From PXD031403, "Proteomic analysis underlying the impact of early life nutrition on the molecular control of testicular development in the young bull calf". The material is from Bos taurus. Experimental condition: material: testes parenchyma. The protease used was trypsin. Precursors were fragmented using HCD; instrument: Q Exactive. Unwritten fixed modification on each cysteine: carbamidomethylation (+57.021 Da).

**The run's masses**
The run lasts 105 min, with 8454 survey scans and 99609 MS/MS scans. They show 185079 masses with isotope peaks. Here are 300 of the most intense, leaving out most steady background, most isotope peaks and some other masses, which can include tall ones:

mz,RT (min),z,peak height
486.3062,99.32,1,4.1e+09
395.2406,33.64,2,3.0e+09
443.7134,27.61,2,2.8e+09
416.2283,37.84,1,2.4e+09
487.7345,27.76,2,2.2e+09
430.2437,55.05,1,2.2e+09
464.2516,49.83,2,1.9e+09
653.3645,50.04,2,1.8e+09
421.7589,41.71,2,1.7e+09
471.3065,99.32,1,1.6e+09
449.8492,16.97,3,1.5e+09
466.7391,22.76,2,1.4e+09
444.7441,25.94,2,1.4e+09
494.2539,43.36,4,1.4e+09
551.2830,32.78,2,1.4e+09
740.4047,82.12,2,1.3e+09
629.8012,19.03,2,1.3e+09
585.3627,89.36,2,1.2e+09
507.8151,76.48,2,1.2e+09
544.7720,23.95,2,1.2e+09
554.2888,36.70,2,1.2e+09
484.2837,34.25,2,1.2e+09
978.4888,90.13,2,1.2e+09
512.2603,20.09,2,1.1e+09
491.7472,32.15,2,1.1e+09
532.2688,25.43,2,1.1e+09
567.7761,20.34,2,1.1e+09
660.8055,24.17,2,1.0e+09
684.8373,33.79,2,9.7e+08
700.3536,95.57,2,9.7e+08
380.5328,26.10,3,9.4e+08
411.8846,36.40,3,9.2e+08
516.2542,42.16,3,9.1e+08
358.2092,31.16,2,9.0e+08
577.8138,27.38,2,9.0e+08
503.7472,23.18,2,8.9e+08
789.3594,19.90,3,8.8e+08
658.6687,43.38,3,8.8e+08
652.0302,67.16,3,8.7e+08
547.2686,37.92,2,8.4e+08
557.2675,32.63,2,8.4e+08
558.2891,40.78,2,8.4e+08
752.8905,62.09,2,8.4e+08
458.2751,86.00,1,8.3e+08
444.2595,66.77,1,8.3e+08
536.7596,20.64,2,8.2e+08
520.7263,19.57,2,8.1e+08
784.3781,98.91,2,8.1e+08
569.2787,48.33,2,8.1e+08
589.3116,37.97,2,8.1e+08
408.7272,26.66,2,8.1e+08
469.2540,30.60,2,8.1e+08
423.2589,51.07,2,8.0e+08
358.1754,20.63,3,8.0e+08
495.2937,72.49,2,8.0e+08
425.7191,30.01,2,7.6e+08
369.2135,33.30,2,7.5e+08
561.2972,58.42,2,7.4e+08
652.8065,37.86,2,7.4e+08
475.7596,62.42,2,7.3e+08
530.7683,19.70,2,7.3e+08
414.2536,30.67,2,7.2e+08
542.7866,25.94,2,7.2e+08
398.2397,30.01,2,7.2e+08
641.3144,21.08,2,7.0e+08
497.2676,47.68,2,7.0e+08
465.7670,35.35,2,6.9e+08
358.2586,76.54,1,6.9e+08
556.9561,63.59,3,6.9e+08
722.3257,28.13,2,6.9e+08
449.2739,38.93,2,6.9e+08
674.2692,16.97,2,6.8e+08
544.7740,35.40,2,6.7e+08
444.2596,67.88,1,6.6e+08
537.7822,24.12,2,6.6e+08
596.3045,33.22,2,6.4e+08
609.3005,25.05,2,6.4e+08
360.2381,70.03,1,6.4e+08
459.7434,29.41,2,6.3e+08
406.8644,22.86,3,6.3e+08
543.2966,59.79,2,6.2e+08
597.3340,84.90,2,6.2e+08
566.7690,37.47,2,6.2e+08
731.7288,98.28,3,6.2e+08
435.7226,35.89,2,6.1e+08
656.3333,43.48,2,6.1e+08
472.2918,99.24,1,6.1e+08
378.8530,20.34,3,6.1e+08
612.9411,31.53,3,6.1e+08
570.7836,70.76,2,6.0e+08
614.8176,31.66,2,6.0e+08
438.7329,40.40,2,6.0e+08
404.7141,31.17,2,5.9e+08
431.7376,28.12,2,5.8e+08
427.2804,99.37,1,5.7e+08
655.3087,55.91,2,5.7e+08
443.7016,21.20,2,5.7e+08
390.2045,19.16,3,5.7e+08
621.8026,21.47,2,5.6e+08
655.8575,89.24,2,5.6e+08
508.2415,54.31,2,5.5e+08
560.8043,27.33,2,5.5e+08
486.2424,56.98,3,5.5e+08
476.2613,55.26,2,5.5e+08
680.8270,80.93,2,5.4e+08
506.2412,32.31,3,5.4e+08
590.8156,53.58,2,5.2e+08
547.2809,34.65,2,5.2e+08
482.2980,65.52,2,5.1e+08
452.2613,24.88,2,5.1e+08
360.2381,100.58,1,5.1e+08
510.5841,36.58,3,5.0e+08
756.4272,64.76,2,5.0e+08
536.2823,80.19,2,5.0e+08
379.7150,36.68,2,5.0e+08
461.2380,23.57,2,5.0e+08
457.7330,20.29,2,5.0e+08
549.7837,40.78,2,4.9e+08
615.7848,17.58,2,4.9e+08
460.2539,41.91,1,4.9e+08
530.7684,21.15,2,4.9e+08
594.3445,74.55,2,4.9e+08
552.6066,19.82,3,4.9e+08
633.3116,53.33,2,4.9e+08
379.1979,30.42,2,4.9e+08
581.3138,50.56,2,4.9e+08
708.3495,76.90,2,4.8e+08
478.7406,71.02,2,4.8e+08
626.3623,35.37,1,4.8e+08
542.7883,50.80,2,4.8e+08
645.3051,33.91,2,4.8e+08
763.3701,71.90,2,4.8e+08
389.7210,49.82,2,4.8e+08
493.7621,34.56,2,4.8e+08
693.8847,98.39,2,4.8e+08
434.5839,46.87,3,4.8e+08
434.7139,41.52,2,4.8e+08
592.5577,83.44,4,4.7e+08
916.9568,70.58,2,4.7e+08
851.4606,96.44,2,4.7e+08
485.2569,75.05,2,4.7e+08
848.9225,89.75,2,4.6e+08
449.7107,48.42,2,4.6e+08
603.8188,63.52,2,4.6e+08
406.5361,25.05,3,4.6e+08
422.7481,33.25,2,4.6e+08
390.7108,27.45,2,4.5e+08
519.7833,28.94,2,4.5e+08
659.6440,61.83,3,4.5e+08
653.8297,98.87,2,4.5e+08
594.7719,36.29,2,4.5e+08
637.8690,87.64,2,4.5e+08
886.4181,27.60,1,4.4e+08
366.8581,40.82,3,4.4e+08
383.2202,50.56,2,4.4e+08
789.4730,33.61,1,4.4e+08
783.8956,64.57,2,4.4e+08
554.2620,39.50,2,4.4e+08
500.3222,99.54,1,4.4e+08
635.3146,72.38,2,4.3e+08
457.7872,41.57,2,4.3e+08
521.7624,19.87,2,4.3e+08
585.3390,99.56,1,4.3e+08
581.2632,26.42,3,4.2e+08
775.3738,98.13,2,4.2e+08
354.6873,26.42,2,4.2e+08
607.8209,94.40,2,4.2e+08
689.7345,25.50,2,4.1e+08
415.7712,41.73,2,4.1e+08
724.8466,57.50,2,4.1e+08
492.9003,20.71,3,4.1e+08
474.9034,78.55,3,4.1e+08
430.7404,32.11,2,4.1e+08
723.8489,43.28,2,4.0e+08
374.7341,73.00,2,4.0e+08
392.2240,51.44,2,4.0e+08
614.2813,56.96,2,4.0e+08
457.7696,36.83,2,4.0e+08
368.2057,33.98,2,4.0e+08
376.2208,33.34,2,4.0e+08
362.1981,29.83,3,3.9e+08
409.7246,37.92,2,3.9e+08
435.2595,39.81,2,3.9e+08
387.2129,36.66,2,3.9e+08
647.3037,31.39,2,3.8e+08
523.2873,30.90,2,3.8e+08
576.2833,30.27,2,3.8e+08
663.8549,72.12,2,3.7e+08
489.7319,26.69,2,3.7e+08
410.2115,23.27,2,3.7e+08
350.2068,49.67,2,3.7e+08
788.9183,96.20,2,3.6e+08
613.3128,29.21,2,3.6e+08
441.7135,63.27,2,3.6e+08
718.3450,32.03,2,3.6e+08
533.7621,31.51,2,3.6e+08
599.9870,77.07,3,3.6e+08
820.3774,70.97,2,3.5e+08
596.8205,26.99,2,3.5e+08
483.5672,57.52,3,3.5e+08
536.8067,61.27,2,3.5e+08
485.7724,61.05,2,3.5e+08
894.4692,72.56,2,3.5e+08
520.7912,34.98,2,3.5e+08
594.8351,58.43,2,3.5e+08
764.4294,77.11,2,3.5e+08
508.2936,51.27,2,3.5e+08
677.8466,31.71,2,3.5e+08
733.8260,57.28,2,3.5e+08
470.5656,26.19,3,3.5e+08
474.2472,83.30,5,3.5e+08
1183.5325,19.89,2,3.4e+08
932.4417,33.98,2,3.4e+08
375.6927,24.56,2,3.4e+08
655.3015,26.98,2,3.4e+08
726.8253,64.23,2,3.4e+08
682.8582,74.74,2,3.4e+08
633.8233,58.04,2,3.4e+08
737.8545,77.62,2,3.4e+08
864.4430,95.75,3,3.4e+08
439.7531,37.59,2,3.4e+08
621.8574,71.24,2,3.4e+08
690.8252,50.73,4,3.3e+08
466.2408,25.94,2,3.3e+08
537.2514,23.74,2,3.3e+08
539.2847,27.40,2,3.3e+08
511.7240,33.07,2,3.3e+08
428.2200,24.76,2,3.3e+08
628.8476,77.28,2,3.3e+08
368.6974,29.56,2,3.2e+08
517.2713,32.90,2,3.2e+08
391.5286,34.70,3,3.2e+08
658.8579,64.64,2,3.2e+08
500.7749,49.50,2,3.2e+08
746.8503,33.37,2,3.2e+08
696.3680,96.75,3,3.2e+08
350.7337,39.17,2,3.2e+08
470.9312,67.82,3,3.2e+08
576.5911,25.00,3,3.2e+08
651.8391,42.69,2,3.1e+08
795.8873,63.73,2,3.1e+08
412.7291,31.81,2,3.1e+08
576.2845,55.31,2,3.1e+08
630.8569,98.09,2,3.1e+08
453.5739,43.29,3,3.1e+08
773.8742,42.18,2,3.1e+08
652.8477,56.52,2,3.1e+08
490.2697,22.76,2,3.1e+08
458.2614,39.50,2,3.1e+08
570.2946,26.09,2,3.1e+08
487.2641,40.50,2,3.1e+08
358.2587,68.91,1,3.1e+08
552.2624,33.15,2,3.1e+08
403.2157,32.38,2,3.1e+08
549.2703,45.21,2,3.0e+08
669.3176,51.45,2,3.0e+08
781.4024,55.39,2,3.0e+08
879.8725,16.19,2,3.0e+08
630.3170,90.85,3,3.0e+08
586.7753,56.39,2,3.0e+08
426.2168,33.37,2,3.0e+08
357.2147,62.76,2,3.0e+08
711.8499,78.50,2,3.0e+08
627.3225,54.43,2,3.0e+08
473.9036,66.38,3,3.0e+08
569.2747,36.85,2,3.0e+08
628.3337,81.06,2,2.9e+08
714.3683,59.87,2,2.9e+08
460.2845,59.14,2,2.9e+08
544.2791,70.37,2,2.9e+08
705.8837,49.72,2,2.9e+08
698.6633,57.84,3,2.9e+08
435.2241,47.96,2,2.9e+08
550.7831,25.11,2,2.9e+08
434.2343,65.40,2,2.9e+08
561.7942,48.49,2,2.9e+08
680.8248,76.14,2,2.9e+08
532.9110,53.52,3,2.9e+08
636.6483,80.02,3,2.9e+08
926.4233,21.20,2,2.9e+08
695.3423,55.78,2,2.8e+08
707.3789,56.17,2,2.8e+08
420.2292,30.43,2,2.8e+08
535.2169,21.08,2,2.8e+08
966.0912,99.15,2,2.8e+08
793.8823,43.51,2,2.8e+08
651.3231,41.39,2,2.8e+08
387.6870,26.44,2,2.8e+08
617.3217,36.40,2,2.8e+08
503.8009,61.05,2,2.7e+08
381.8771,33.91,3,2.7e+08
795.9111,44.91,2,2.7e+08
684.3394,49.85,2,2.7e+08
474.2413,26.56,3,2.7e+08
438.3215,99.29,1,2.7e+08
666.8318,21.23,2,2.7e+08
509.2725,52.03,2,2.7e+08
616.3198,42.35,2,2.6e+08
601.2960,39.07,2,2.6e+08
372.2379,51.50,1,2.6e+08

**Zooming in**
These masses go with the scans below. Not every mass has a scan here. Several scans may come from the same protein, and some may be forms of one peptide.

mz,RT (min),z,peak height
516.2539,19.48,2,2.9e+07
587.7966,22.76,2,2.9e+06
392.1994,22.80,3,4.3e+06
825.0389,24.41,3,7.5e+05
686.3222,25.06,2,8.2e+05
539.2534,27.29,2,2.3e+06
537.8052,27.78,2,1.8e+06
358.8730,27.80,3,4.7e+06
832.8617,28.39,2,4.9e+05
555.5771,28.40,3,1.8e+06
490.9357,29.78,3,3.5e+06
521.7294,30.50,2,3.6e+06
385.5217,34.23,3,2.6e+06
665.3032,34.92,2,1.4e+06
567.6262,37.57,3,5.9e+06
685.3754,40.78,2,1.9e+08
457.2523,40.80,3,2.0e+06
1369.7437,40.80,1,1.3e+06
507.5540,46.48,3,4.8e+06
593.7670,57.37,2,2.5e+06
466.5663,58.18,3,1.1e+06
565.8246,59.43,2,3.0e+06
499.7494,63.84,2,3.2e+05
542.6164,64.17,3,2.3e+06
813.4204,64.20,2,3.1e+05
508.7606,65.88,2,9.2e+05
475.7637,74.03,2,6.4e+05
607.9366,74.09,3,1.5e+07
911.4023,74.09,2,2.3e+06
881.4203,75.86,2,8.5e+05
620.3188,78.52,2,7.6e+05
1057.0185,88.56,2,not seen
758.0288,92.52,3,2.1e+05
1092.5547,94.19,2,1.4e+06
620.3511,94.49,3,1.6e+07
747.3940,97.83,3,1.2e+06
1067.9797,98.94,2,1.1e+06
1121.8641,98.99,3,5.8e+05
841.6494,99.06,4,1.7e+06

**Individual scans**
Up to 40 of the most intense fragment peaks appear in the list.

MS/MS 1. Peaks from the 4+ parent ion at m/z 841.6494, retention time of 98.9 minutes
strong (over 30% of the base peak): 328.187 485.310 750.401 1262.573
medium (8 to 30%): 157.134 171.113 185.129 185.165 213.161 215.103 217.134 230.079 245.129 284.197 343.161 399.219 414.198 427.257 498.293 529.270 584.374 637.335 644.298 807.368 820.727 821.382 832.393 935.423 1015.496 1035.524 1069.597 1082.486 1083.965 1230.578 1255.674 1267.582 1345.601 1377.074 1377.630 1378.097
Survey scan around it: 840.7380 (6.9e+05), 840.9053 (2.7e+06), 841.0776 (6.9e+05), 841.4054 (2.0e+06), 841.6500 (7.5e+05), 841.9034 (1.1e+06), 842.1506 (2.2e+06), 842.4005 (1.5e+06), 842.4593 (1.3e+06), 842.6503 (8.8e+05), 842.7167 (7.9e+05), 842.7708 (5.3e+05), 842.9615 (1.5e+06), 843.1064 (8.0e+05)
Possible sequences:
* VDIVAINDPFIDLHYM[Oxidation]VYM[Oxidation]FQYDSTHGK (confidence 90%)
Source protein: Glyceraldehyde-3-phosphate dehydrogenase (GAPDH, P10096)
Fragment matches: 215.103 b2, 284.197 internal-IVA, 328.187 b3, 343.161 internal-IND, 414.198 internal-AIND, 427.257 b4, 498.293 b5, 529.270 y5, 644.298 y6, 807.368 y7, 935.423 y8, 1082.486 y9, 1083.965 y17^2, 1230.578 y20-64^2, 1262.573 y20^2

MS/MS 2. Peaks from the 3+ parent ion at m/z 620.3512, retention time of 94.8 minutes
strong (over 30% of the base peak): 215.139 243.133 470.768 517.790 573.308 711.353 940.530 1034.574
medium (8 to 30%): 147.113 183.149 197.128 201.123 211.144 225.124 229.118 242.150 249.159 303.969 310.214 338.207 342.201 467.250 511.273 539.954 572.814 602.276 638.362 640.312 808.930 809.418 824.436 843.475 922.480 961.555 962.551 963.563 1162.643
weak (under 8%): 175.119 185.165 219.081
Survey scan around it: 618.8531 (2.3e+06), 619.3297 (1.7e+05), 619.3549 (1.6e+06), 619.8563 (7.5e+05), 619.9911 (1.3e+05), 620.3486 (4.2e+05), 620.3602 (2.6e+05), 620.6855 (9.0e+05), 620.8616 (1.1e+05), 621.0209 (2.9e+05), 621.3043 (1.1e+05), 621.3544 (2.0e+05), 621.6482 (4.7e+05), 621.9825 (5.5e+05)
Possible sequences:
* ELIEVLQPLIAEHQAR (confidence 99%)
Source protein: Tryptophan--tRNA ligase, cytoplasmic (WARS1, P17248)
Fragment matches: 175.119 y1, 183.149 internal-PL-28, 201.123 internal-EV-28, 211.144 internal-PL, 215.139 a2, 225.124 b2-18, 229.118 internal-EV, 242.150 internal-LQ, 243.133 b2, 338.207 b3-18, 342.201 internal-IEV, 467.250 b4-18, 511.273 y4, 517.790 y9^2, 572.814 y10-18^2, 573.308 y10-17^2, 638.362 y11^2, 640.312 y5, 711.353 y6, 824.436 y7, 1034.574 y9

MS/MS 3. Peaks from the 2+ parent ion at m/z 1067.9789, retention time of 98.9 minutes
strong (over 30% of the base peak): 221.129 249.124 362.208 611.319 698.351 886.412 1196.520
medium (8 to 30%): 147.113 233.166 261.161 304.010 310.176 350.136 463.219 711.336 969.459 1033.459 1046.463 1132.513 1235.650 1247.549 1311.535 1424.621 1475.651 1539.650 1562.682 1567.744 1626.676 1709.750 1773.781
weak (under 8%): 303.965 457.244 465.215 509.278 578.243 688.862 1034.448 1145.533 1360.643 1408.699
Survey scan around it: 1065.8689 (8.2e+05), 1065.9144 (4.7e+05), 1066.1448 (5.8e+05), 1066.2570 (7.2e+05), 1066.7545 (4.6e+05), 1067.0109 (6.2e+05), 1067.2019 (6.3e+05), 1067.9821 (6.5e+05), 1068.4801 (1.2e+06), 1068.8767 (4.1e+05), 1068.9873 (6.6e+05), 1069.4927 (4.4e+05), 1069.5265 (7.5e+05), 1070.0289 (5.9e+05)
Possible sequences:
* TFIFSDLDYM[Oxidation]GMSPGFYK (confidence 99%)
Source protein: Tryptophan--tRNA ligase, cytoplasmic (WARS1, P17248)
Fragment matches: 147.113 y1, 221.129 a2, 233.166 internal-FI-28, 249.124 b2, 261.161 internal-FI, 310.176 y2, 350.136 internal-FSD, 362.208 b3, 457.244 y3, 463.219 internal-IFSD, 465.215 internal-PGFY, 509.278 b4, 611.319 y5, 698.351 y6, 711.336 b6, 886.412 y8, 1132.513 y10-64, 1196.520 y10, 1247.549 y11-64, 1311.535 y11, 1424.621 y12, 1475.651 y13-64, 1539.650 y13, 1562.682 y14-64, 1626.676 y14, 1709.750 y15-64

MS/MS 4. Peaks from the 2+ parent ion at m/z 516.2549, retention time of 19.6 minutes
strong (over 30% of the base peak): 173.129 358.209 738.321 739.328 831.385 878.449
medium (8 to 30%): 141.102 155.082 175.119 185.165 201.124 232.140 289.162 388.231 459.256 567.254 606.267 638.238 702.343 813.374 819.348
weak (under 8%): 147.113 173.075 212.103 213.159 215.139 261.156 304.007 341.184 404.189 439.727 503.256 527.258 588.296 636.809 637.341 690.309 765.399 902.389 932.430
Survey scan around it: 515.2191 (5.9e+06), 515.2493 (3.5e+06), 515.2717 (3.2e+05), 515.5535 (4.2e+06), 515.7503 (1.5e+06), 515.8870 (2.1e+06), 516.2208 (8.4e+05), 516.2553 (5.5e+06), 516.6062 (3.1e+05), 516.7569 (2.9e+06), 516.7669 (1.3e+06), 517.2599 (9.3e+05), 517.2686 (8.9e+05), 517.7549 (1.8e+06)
Possible sequences:
* SLENETPNK (confidence 99%)
Source protein: Eukaryotic translation initiation factor 4B (EIF4B, F1MYS7)
Fragment matches: 147.113 y1, 173.129 a2, 201.124 b2, 212.103 internal-PN, 261.156 y2, 341.184 y3-17, 358.209 y3, 459.256 y4, 588.296 y5, 702.343 y6, 813.374 y7-18, 831.385 y7

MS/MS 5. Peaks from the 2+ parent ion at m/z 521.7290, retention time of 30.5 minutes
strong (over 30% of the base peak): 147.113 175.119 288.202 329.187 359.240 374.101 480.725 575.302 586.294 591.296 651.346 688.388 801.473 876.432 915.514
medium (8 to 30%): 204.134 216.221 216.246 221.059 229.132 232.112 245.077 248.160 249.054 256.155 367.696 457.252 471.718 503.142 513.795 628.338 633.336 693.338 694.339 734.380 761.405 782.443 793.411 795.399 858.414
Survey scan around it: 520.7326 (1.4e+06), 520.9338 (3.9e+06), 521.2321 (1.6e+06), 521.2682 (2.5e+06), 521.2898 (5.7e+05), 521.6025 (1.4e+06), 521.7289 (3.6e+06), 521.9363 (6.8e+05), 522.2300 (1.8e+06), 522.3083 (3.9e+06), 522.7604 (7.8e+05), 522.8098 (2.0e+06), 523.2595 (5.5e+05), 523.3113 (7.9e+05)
Possible sequences:
* EDM[Oxidation]EYALR (confidence 99%)
Source protein: Serine/arginine-rich splicing factor 9 (SRSF9, A4FUC6)
Fragment matches: 175.119 y1, 245.077 b2, 288.202 y2, 359.240 y3, 374.101 b3-18, 503.142 b4-18, 633.336 y5-18, 651.346 y5, 734.380 y6-64
Further peaks fit a co-eluting peptide: RKGDEVDGIDEVTK, 3+, precursor 520.93. Ions: 147.113 y1, 248.160 y2, 457.252 b4, 586.294 b5, 591.296 y5, 761.405 y7, 876.432 y8

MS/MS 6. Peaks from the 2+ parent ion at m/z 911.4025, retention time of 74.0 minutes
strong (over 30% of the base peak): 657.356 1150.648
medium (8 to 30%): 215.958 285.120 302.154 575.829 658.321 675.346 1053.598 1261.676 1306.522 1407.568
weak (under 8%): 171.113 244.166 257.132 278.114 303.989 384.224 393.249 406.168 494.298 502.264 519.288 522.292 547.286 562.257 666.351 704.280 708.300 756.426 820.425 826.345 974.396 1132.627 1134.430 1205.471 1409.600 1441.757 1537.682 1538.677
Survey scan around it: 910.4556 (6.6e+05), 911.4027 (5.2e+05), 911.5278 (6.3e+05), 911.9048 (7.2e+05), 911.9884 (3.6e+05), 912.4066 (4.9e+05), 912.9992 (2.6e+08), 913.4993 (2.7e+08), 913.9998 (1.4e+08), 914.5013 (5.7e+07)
Possible sequences:
* VAMITTACHEFFEHE (confidence 99%)
Source protein: Protein S100-B (S100B, P02638)
Fragment matches: 171.113 b2, 285.120 y2, 302.154 b3, 704.280 y11^2, 708.300 y5, 826.345 y13^2, 974.396 y7, 1134.430 y8, 1205.471 y9, 1306.522 y10, 1407.568 y11, 1537.682 b13, 1538.677 b13 isotope

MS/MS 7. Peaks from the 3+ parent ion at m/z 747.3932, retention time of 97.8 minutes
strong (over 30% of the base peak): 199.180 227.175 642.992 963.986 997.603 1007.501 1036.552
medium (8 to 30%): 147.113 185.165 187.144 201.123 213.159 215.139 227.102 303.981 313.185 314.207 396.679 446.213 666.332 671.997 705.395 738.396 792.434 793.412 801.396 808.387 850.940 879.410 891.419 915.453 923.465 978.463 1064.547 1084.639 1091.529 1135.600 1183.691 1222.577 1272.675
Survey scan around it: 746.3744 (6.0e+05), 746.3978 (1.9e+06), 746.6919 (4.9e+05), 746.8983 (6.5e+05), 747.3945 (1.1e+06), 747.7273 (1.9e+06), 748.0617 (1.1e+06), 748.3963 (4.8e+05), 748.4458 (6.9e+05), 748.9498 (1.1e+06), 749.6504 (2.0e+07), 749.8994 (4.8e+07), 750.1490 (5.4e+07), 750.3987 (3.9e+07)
Possible sequences:
* LLSPEVEAEHVLMSPNSFIK (confidence 99%)
Source protein: Nucleoporin 210 (NUP210, F1MPW7)
Fragment matches: 147.113 y1, 185.165 internal-VL-28, 199.180 a2, 201.123 internal-LS, 213.159 internal-VL, 227.102 internal-PE, 227.175 b2, 314.207 b3, 642.992 y17^3, 705.395 y6, 801.396 y14^2, 850.940 y15^2, 915.453 y16^2, 923.465 y8, 963.986 y17^2, 1007.501 y18^2, 1036.552 y9, 1272.675 y11

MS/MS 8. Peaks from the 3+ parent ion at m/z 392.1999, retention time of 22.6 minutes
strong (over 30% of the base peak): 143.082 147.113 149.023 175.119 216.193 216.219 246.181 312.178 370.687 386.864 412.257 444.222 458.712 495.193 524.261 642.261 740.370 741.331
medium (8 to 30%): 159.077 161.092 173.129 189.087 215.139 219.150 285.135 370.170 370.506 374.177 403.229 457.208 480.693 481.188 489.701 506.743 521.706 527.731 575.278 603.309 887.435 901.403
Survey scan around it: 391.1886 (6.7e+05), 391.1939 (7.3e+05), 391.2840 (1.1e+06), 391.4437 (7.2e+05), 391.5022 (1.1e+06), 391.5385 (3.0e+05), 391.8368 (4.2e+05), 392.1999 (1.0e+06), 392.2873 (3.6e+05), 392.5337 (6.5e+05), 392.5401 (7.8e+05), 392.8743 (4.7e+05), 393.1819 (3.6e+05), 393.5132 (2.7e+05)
Possible sequences:
* STVFHQNDVK (confidence 99%)
Source protein: Transmembrane protein 70, mitochondrial (TMEM70, A6H773)
Fragment matches: 147.113 y1, 161.092 a2, 189.087 b2, 246.181 y2, 370.687 y6^2, 444.222 y7^2, 457.208 internal-QNDV, 495.193 internal-HQND, 603.309 y5, 740.370 y6, 887.435 y7

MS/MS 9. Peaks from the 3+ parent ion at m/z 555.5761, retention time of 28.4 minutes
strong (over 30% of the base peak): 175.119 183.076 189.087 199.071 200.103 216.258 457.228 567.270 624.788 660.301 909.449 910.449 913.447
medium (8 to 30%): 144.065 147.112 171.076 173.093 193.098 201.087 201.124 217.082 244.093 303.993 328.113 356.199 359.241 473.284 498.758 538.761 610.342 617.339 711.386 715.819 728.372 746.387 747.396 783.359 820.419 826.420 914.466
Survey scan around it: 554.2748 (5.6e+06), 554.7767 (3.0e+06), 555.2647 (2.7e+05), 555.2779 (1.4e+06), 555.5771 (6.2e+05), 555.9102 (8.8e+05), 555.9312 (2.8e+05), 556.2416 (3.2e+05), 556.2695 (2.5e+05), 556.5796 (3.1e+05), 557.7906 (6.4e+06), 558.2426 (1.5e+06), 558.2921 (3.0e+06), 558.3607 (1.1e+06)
Possible sequences:
* DTEADGYSDTHNALR (confidence 99%)
Source protein: Nucleoporin 210 (NUP210, F1MPW7)
Fragment matches: 173.093 internal-EA-28, 175.119 y1, 183.076 internal-EA-18, 189.087 a2, 199.071 b2-18, 201.087 internal-EA, 217.082 b2, 244.093 internal-ADG, 328.113 b3-18, 356.199 y6^2, 359.241 y3, 457.228 y8^2, 473.284 y4, 538.761 y9^2, 567.270 y10^2, 610.342 y5, 624.788 y11^2, 660.301 y12^2, 711.386 y6, 715.819 y13-18^2, 826.420 y7, 913.447 y8

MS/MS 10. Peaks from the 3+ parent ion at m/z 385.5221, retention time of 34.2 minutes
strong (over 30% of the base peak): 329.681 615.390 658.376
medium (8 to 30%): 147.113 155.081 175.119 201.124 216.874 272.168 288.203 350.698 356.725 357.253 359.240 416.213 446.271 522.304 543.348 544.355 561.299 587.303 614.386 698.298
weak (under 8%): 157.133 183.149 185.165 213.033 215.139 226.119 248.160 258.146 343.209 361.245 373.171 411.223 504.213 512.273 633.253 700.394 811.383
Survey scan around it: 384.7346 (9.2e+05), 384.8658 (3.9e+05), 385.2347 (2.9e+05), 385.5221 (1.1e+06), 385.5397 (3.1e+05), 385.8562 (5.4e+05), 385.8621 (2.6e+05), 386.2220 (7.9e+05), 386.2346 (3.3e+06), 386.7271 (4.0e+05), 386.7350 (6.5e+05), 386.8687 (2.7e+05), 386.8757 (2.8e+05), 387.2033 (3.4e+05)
Against scan 5, the neutral mass is about 112.10 Da heavier. The peaks in common include that scan's y1, y2 and y3.
Possible sequences:
* KEDMEYALR (confidence 99%)
Source protein: Serine/arginine-rich splicing factor 9 (SRSF9, A4FUC6)
Fragment matches: 175.119 y1, 258.146 b2, 288.203 y2, 359.240 y3, 373.171 b3, 504.213 b4, 522.304 y4, 633.253 b5

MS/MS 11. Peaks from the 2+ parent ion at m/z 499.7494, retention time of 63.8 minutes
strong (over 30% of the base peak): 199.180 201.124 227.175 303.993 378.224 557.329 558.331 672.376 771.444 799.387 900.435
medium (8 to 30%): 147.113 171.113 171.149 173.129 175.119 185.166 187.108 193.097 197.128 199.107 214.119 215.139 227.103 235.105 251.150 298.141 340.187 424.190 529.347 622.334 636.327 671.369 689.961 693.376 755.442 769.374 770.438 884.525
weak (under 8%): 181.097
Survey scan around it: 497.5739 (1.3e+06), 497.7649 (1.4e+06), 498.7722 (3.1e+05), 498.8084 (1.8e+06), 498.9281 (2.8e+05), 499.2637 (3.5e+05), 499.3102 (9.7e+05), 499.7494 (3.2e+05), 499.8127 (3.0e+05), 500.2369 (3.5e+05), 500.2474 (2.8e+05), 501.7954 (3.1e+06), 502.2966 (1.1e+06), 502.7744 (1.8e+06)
Possible sequences: no confident match

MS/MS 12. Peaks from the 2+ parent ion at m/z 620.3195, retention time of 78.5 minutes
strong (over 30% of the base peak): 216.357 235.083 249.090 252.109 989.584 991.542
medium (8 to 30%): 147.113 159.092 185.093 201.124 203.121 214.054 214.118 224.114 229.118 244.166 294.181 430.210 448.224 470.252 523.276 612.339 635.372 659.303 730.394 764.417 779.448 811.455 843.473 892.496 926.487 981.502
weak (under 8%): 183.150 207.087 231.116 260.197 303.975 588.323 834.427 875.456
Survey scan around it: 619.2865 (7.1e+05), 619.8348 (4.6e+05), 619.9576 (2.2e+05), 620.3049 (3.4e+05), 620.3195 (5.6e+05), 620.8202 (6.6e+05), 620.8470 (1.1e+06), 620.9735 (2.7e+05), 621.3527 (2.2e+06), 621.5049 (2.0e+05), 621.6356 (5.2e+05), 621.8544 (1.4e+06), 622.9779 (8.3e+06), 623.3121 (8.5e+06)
Possible sequences:
* TM[Oxidation]VQELLDFK (confidence 99%)
Source protein: Cullin-4B (CUL4B, A0A3Q1LKZ4)
Fragment matches: 147.113 y1, 185.093 b2-64, 249.090 b2, 294.181 y2, 635.372 y5, 764.417 y6, 875.456 y7-17, 991.542 y8

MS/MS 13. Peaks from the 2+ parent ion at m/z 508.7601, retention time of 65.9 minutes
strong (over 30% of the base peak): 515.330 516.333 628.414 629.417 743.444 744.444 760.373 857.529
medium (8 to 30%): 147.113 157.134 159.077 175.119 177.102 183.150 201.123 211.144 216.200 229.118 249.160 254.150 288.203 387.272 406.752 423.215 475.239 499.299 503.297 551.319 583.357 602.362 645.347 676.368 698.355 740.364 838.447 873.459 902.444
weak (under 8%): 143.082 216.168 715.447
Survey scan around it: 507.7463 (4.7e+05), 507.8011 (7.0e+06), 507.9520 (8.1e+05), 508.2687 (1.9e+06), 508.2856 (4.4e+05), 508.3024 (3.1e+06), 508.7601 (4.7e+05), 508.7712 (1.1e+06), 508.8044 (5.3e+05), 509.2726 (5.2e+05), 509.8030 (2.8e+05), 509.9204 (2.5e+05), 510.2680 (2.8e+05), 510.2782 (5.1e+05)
Possible sequences:
* YLAFM[Oxidation]DLK (confidence 90%)
Source protein: Nucleoporin 210 (NUP210, F1MPW7)
Fragment matches: 147.113 y1, 249.160 a2, 676.368 y6-64, 740.364 y6
Further peaks fit a co-eluting peptide: GTLDLQVIR, 2+, precursor 507.80. Ions: 159.077 b2, 175.119 y1, 288.203 y2, 387.272 y3, 515.330 y4, 628.414 y5, 743.444 y6

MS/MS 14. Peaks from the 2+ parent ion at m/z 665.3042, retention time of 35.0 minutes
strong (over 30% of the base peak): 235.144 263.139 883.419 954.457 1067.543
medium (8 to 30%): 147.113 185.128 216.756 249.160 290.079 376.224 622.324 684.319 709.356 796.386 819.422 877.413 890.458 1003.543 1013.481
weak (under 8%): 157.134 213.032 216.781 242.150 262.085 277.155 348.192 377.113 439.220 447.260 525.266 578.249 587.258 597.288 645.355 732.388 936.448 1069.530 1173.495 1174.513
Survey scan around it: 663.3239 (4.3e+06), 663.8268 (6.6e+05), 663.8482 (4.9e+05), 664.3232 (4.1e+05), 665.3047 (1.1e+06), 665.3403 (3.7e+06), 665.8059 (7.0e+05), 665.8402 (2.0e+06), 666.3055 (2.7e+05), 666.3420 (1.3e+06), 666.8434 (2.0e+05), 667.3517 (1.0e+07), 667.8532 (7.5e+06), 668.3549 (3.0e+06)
Possible sequences:
* GVCESISGTYEK (confidence 90%)
Source protein: Protein AMBP (AMBP, P00978)
Fragment matches: 147.113 y1, 439.220 y3, 578.249 y10-18^2, 587.258 y10^2, 597.288 y5, 684.319 y6, 1013.481 y9, 1173.495 y10
Further peaks fit a co-eluting peptide: VYIASSSGSM[Oxidation]AIK, 2+, precursor 665.34. Ions: 263.139 b2, 376.224 b3, 447.260 b4, 622.324 y6, 709.356 y7, 796.386 y8, 883.419 y9, 954.457 y10, 1067.543 y11

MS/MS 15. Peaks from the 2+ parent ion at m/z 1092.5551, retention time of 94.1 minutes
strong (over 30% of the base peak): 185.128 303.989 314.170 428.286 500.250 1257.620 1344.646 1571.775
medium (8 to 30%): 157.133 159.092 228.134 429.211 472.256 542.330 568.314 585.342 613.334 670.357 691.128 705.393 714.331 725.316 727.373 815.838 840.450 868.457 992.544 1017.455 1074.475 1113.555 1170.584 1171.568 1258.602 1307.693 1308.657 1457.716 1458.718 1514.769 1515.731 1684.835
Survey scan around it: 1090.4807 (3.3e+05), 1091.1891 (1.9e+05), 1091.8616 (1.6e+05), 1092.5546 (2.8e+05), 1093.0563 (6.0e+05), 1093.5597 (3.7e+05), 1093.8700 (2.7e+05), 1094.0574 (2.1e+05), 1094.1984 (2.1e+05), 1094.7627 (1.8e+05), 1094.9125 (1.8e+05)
Possible sequences:
* ALEWLGGISSGGSTYYNPALK (confidence 99%)
Source protein: Ig-like domain-containing protein (A0ABI0NJN8)
Fragment matches: 157.133 a2, 159.092 immonium W, 185.128 b2, 228.134 internal-LGG, 314.170 b3, 428.286 y4, 429.211 internal-LEW, 472.256 a4, 500.250 b4, 542.330 y5, 585.342 a5, 613.334 b5, 670.357 b6, 705.393 y6, 727.373 b7, 840.450 b8, 868.457 y7, 1113.555 y10, 1170.584 y11, 1257.620 y12, 1344.646 y13, 1457.716 y14, 1458.718 y14 isotope, 1514.769 y15, 1571.775 y16, 1684.835 y17

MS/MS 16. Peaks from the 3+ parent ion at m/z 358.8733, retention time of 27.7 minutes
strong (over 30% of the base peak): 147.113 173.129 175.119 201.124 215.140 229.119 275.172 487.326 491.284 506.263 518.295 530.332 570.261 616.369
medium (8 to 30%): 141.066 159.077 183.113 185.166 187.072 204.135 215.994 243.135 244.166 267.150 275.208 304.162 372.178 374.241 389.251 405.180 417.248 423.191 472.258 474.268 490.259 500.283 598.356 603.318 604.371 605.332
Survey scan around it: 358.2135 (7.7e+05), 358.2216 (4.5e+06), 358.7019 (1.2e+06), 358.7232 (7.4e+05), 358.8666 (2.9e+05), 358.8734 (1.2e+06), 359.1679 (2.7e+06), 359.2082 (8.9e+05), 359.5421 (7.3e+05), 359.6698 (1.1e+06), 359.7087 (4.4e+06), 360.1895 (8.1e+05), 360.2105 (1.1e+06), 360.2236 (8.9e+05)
Possible sequences:
* LEEVLTDKK (confidence 99%)
Source protein: Glutathione-dependent dehydroascorbate reductase (LOC785216, E1BJ08)
Fragment matches: 147.113 y1, 215.140 a2, 243.135 b2, 275.208 y2, 372.178 b3, 472.258 y8-18^2, 491.284 y4, 604.371 y5

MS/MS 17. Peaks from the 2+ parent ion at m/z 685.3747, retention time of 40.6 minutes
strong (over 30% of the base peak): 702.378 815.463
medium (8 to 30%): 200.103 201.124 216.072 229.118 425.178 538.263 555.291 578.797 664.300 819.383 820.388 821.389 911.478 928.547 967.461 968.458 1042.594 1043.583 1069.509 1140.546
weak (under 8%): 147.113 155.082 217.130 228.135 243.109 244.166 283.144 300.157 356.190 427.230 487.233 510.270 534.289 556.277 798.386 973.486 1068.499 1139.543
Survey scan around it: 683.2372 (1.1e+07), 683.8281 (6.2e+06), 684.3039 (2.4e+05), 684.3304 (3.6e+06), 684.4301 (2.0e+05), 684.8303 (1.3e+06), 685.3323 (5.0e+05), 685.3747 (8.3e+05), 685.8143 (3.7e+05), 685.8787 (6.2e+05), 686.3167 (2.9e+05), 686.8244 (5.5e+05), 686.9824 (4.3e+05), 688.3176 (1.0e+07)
Possible sequences:
* GAAQNIIPASTGAAK (confidence 99%)
Source protein: Glyceraldehyde-3-phosphate dehydrogenase (GAPDH, P10096)
Fragment matches: 147.113 y1, 200.103 b3, 201.124 y2-17, 228.135 internal-NI, 243.109 internal-QN, 356.190 internal-QNI, 425.178 b5-17, 427.230 internal-AQNI, 534.289 y6, 538.263 b6-17, 555.291 b6, 702.378 y8, 815.463 y9, 928.547 y10, 1042.594 y11

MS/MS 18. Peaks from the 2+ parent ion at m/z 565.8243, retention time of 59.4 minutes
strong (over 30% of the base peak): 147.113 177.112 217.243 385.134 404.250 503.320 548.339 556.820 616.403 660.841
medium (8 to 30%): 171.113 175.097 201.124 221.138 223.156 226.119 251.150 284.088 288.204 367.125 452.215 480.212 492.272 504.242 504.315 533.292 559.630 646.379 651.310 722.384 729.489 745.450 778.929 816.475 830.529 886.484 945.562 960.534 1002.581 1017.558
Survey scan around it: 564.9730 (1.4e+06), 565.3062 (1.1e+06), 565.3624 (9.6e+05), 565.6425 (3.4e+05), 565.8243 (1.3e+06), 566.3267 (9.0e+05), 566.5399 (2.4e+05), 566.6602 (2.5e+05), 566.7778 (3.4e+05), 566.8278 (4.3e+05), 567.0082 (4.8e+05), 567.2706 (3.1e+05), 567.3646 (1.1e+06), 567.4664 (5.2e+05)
Possible sequences:
* QGDTILVSGLK (confidence 99%)
Source protein: Nucleoporin 210 (NUP210, F1MPW7)
Fragment matches: 147.113 y1, 284.088 b3-17, 385.134 b4-17, 404.250 y4, 503.320 y5, 556.820 precursor-18^2, 616.403 y6, 729.489 y7, 830.529 y8, 945.562 y9, 1002.581 y10

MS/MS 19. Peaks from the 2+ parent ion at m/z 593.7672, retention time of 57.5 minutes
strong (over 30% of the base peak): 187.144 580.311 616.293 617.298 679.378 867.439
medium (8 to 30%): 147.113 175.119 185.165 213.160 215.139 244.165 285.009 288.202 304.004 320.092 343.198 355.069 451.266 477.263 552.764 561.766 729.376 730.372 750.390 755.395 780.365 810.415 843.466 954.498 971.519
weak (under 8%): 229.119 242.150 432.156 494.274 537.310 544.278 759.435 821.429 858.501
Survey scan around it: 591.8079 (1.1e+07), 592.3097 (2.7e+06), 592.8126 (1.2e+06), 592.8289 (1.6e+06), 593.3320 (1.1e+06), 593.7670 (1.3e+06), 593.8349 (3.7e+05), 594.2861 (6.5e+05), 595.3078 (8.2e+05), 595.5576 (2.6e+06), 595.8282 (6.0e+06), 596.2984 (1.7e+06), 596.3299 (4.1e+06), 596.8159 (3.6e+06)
Possible sequences:
* DGM[Oxidation]GMVEYLR (confidence 99%)
Source protein: Serine/arginine-rich splicing factor 9 (SRSF9, A4FUC6)
Fragment matches: 175.119 y1, 288.202 y2, 320.092 b3, 451.266 y3, 561.766 precursor-64^2, 580.311 y4, 679.378 y5, 810.415 y6, 867.439 y7

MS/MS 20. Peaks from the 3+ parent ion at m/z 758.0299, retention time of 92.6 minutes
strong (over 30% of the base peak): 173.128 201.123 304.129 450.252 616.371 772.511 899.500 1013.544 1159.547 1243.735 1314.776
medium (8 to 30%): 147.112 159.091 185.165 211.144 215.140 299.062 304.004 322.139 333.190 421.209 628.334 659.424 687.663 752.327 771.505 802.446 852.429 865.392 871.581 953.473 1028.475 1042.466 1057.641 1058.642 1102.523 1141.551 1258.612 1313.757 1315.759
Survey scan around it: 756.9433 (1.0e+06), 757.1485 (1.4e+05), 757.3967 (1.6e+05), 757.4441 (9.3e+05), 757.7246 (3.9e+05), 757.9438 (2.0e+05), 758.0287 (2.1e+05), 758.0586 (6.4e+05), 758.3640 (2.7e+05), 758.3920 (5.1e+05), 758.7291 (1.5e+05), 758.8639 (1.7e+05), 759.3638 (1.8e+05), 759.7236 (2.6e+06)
Possible sequences:
* LGSPIGQGGFGCIYLADMNSSK (confidence 60%)
Source protein: Serine/threonine-protein kinase VRK1 (VRK1, Q32PI1), if the peptide is right
Fragment matches: 147.112 y1, 752.327 y7, 865.392 y8, 953.473 b11-18, 1028.475 y9, 1042.466 y20-18^2, 1141.551 y10

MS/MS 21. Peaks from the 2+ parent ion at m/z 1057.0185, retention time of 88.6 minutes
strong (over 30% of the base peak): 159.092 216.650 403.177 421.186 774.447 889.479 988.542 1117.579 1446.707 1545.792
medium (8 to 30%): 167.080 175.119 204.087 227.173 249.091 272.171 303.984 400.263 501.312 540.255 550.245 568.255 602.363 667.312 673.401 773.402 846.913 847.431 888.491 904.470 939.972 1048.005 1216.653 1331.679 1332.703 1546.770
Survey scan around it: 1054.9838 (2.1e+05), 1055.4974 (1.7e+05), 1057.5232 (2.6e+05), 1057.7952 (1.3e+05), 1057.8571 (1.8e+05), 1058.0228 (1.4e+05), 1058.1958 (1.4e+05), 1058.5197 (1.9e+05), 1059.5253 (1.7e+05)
Possible sequences: unassigned

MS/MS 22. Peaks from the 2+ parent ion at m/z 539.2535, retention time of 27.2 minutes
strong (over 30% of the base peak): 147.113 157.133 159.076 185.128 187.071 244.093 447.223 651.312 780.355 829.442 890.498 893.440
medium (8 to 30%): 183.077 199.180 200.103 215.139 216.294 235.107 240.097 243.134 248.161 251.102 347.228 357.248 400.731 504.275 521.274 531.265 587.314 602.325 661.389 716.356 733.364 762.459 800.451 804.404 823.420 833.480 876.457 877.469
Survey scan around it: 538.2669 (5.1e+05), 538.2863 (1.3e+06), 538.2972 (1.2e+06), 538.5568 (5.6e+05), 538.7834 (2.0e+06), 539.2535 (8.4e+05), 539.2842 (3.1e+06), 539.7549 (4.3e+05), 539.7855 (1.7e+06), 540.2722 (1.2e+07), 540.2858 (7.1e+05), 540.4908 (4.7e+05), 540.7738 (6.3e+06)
Possible sequences:
* SGEAMEQGLR (confidence 90%)
Source protein: Uracil phosphoribosyltransferase homolog (UPRT, Q32LA4)
Fragment matches: 602.325 y5, 733.364 y6, 804.404 y7
Further peaks fit a co-eluting peptide: ALLEM[Oxidation]QQTK, 2+, precursor 539.29. Ions: 147.113 y1, 185.128 b2, 248.161 y2, 504.275 y4, 651.312 y5, 780.355 y6, 893.440 y7

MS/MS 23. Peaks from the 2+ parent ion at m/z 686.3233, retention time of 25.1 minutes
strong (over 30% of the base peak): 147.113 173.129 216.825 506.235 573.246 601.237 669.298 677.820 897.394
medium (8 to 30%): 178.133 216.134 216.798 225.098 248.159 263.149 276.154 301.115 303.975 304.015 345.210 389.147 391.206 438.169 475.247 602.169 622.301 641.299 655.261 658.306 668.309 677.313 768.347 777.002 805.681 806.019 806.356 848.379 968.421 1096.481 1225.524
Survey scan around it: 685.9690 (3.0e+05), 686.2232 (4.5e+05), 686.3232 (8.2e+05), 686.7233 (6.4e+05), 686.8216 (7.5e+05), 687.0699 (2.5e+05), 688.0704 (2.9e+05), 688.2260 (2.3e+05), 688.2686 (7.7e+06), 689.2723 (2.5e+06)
Possible sequences:
* [Gln->pyro-Glu]-QREEEIEAQEK (confidence 99%)
Source protein: DnaJ homolog subfamily C member 8 (DNAJC8, A0AAA9SZA4)
Fragment matches: 147.113 y1, 276.154 y2, 475.247 y4, 622.301 y10-17^2, 655.261 b5, 677.313 precursor-18^2, 768.347 b6, 897.394 b7, 968.421 b8, 1096.481 b9, 1225.524 b10

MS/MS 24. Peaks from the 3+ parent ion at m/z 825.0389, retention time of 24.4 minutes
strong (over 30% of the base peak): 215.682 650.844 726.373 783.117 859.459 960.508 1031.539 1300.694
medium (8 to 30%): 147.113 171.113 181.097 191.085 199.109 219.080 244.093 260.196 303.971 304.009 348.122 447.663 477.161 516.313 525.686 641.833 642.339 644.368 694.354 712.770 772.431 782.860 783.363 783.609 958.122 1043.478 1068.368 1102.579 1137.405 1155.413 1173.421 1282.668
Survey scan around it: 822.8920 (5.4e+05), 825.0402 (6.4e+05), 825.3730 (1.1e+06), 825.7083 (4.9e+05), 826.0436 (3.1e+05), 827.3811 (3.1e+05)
Possible sequences:
* M[Oxidation]AEESSSSSSSSPTAATSQQQQLK (confidence 99%)
Source protein: Cullin-4B (CUL4B, A0A3Q1LKZ4)
Fragment matches: 147.113 y1, 171.113 internal-PT-28, 181.097 internal-PT-18, 191.085 a2, 199.109 internal-PT, 219.080 b2, 260.196 y2, 348.122 b3, 477.161 b4, 516.313 y4, 641.833 y12-18^2, 642.339 y12-17^2, 644.368 y5, 650.844 y12^2, 694.354 y13^2, 772.431 y6, 859.459 y7, 960.508 y8, 1031.539 y9, 1068.368 b11-18, 1102.579 y10, 1155.413 b12-18, 1173.421 b12, 1282.668 y12-18, 1300.694 y12

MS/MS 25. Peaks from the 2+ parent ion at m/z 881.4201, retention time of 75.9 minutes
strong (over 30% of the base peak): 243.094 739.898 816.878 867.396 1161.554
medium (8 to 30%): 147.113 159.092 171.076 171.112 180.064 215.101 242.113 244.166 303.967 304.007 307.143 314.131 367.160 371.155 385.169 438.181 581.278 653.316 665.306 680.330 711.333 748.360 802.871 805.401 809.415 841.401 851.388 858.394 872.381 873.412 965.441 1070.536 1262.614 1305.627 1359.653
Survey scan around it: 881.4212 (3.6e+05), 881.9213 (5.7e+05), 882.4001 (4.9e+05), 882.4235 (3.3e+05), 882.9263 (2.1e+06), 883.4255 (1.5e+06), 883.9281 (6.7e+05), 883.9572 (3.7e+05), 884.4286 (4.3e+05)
Possible sequences:
* VDTSPTPVNWNLMCK (confidence 99%)
Source protein: NADH dehydrogenase [ubiquinone] 1 beta subcomplex subunit 8, mitochondrial (NDUFB8, Q02372)
Fragment matches: 147.113 y1, 159.092 immonium W, 215.101 b2, 307.143 y2, 385.169 b4-18, 438.181 y3, 581.278 y9^2, 665.306 y5, 680.330 y11^2, 851.388 y6, 965.441 y7, 1161.554 y9, 1262.614 y10, 1359.653 y11

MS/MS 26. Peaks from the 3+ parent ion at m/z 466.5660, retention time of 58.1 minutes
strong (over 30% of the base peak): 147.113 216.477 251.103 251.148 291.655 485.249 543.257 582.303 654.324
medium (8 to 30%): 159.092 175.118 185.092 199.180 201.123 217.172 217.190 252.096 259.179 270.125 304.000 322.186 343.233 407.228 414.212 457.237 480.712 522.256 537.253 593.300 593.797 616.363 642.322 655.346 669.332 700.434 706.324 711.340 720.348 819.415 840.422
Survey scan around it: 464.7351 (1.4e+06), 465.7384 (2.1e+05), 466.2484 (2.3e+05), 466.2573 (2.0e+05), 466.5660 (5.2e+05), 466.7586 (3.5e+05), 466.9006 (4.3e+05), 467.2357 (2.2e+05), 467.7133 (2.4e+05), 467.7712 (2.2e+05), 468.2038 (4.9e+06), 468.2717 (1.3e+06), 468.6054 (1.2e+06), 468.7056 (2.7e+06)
Possible sequences:
* LHYEVSSPYFR (confidence 99%)
Source protein: Cadherin-13 (CDH13, Q3B7N0)
Fragment matches: 175.118 y1, 185.092 internal-SP, 251.148 b2, 291.655 y4^2, 322.186 y2, 414.212 b3, 485.249 y3, 543.257 b4, 582.303 y4, 642.322 b5, 669.332 y5, 711.340 b6-18

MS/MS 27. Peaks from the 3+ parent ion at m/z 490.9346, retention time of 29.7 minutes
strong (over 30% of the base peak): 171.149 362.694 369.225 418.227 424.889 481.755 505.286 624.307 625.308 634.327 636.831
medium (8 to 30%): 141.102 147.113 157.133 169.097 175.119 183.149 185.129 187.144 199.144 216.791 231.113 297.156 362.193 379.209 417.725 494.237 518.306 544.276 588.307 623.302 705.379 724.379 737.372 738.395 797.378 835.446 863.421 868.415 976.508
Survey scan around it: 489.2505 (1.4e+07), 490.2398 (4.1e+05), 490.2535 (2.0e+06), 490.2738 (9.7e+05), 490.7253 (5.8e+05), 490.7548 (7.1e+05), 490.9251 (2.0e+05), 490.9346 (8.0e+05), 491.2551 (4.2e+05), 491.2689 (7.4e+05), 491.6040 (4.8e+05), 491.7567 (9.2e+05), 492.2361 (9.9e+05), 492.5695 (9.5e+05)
Possible sequences:
* VVPAQLSEEGSARK (confidence 90%)
Source protein: Eukaryotic translation initiation factor 4B (EIF4B, F1MYS7)
Fragment matches: 147.113 y1, 171.149 a2, 199.144 b2, 297.156 internal-PAQ, 424.889 y12^3, 518.306 y5, 544.276 y10-17^2, 588.307 y11^2, 636.831 y12^2, 863.421 y8, 976.508 y9

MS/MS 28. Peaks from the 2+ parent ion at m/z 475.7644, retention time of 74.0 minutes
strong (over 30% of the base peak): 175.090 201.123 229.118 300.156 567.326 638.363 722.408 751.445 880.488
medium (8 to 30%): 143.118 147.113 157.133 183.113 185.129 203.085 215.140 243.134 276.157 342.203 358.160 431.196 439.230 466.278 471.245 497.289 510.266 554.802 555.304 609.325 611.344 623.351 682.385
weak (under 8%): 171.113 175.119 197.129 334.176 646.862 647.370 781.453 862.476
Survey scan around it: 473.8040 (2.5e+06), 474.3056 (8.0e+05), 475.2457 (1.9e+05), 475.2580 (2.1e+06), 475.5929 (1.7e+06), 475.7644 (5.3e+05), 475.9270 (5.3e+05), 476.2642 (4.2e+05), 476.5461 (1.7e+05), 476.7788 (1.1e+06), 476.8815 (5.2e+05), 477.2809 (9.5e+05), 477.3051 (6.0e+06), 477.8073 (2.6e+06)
Possible sequences:
* DLIGYLEK (confidence 99%)
Source protein: Rho GTPase activating protein 45 (ARHGAP45, A0AAA9S2U6)
Fragment matches: 147.113 y1, 201.123 a2, 229.118 b2, 276.157 y2, 334.176 internal-IGY, 342.203 b3, 609.325 y5, 722.408 y6
Further peaks fit a co-eluting peptide: MALDIEIATYRK, 3+, precursor 475.26. Ions: 203.085 b2, 431.196 b4, 466.278 y3, 567.326 y4, 638.363 y5, 751.445 y6, 880.488 y7

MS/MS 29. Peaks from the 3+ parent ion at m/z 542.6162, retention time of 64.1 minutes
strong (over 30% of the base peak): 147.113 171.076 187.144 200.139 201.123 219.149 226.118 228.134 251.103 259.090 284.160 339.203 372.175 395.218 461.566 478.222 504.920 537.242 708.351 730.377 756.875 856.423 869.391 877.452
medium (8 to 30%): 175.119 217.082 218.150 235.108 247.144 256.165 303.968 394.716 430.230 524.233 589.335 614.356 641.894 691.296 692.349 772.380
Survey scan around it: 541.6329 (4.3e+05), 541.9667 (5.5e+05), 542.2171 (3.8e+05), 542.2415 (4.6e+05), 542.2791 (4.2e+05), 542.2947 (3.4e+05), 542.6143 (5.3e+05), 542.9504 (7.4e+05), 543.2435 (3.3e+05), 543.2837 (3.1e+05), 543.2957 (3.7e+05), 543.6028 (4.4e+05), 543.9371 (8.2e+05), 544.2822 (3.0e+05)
Possible sequences:
* IPNSTHVFTTFYAK (confidence 90%)
Source protein: Transmembrane protein 70, mitochondrial (TMEM70, A6H773)
Fragment matches: 147.113 y1, 200.139 y2-18, 201.123 y2-17, 218.150 y2, 504.920 y13^3, 708.351 y12^2, 730.377 y6, 756.875 y13^2, 877.452 y7

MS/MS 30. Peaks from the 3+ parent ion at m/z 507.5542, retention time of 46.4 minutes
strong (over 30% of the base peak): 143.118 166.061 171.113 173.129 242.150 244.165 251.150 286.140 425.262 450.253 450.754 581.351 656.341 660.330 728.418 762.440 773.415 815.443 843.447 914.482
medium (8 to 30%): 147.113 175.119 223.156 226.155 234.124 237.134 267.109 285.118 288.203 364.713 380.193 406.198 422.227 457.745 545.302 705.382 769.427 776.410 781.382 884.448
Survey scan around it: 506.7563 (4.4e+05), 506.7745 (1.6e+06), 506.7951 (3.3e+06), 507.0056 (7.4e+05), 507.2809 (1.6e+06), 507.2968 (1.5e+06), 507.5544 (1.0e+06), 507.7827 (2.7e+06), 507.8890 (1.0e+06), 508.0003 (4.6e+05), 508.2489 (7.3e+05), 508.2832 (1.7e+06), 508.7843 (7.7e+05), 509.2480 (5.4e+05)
Possible sequences:
* ITTACHEFFEHE (confidence 45%)
Source protein: Protein S100-B (S100B, P02638), if the peptide is right
Fragment matches: 267.109 y2-18, 285.118 y2

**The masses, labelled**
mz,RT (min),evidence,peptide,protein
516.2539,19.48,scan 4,SLENETPNK,EIF4B
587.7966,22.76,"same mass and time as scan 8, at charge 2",STVFHQNDVK,TMEM70
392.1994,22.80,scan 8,STVFHQNDVK,TMEM70
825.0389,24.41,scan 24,M[Oxidation]AEESSSSSSSSPTAATSQQQQLK,CUL4B
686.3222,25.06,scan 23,[Gln->pyro-Glu]-QREEEIEAQEK,DNAJC8
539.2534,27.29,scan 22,SGEAMEQGLR,UPRT
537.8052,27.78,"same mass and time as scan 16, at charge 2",LEEVLTDKK,Glutathione-dependent dehydroascorbate reductase (E1BJ08)
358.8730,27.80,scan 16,LEEVLTDKK,Glutathione-dependent dehydroascorbate reductase (E1BJ08)
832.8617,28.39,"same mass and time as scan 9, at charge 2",DTEADGYSDTHNALR,NUP210
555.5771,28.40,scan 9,DTEADGYSDTHNALR,NUP210
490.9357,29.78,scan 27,VVPAQLSEEGSARK,EIF4B
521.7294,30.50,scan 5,EDM[Oxidation]EYALR,SRSF9
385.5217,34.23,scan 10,KEDMEYALR,SRSF9
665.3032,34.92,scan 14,GVCESISGTYEK,AMBP
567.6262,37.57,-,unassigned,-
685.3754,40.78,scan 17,GAAQNIIPASTGAAK,GAPDH
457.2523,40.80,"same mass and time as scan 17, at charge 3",GAAQNIIPASTGAAK,GAPDH
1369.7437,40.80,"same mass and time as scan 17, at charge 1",GAAQNIIPASTGAAK,GAPDH
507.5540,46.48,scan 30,ITTACHEFFEHE (only a guess),"S100B, if the peptide is right"
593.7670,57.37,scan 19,DGM[Oxidation]GMVEYLR,SRSF9
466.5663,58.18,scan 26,LHYEVSSPYFR,CDH13
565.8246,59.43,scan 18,QGDTILVSGLK,NUP210
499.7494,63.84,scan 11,unassigned,-
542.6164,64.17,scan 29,IPNSTHVFTTFYAK,TMEM70
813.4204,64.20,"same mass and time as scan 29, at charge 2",IPNSTHVFTTFYAK,TMEM70
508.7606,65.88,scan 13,YLAFM[Oxidation]DLK,NUP210
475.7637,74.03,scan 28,DLIGYLEK,ARHGAP45
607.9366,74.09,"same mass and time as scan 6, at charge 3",VAMITTACHEFFEHE,S100B
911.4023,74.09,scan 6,VAMITTACHEFFEHE,S100B
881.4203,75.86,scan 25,VDTSPTPVNWNLMCK,NDUFB8
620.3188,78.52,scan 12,TM[Oxidation]VQELLDFK,CUL4B
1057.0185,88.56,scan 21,unassigned,-
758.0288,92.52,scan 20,LGSPIGQGGFGCIYLADMNSSK (uncertain),"VRK1, if the peptide is right"
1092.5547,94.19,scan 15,ALEWLGGISSGGSTYYNPALK,Ig-like domain-containing protein (A0ABI0NJN8)
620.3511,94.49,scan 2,ELIEVLQPLIAEHQAR,WARS1
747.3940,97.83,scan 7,LLSPEVEAEHVLMSPNSFIK,NUP210
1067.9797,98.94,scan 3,TFIFSDLDYM[Oxidation]GMSPGFYK,WARS1
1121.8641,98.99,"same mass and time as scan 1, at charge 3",VDIVAINDPFIDLHYM[Oxidation]VYM[Oxidation]FQYDSTHGK,GAPDH
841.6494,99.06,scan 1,VDIVAINDPFIDLHYM[Oxidation]VYM[Oxidation]FQYDSTHGK,GAPDH

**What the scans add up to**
- Scans 1 and 17: 2 peptides of Glyceraldehyde-3-phosphate dehydrogenase (GAPDH, P10096). These scans cover residues 26-53 and 199-213 of its 333 residues.
- Scans 2 and 3: 2 peptides of Tryptophan--tRNA ligase, cytoplasmic (WARS1, P17248). These scans cover residues 237-254 and 438-453 of its 476 residues.
- Scans 4 and 27: 2 peptides of Eukaryotic translation initiation factor 4B (EIF4B, F1MYS7). These scans cover residues 450-458 and 517-530 of its 615 residues.
- Scans 5, 10 and 19: 3 peptides of Serine/arginine-rich splicing factor 9 (SRSF9, A4FUC6). These scans cover residues 145-163 of its 221 residues.
- Scans 7, 9, 13 and 18: 4 peptides of Nucleoporin 210 (NUP210, F1MPW7). These scans cover residues 166-180, 204-214, 1015-1022 and 1290-1309 of its 1889 residues.
- Scans 8 and 29: 2 peptides of Transmembrane protein 70, mitochondrial (TMEM70, A6H773). These scans cover residues 187-210 of its 254 residues.
- Scans 12 and 24: 2 peptides of Cullin-4B (CUL4B, A0A3Q1LKZ4). These scans cover residues 141-164 and 520-529 of its 919 residues.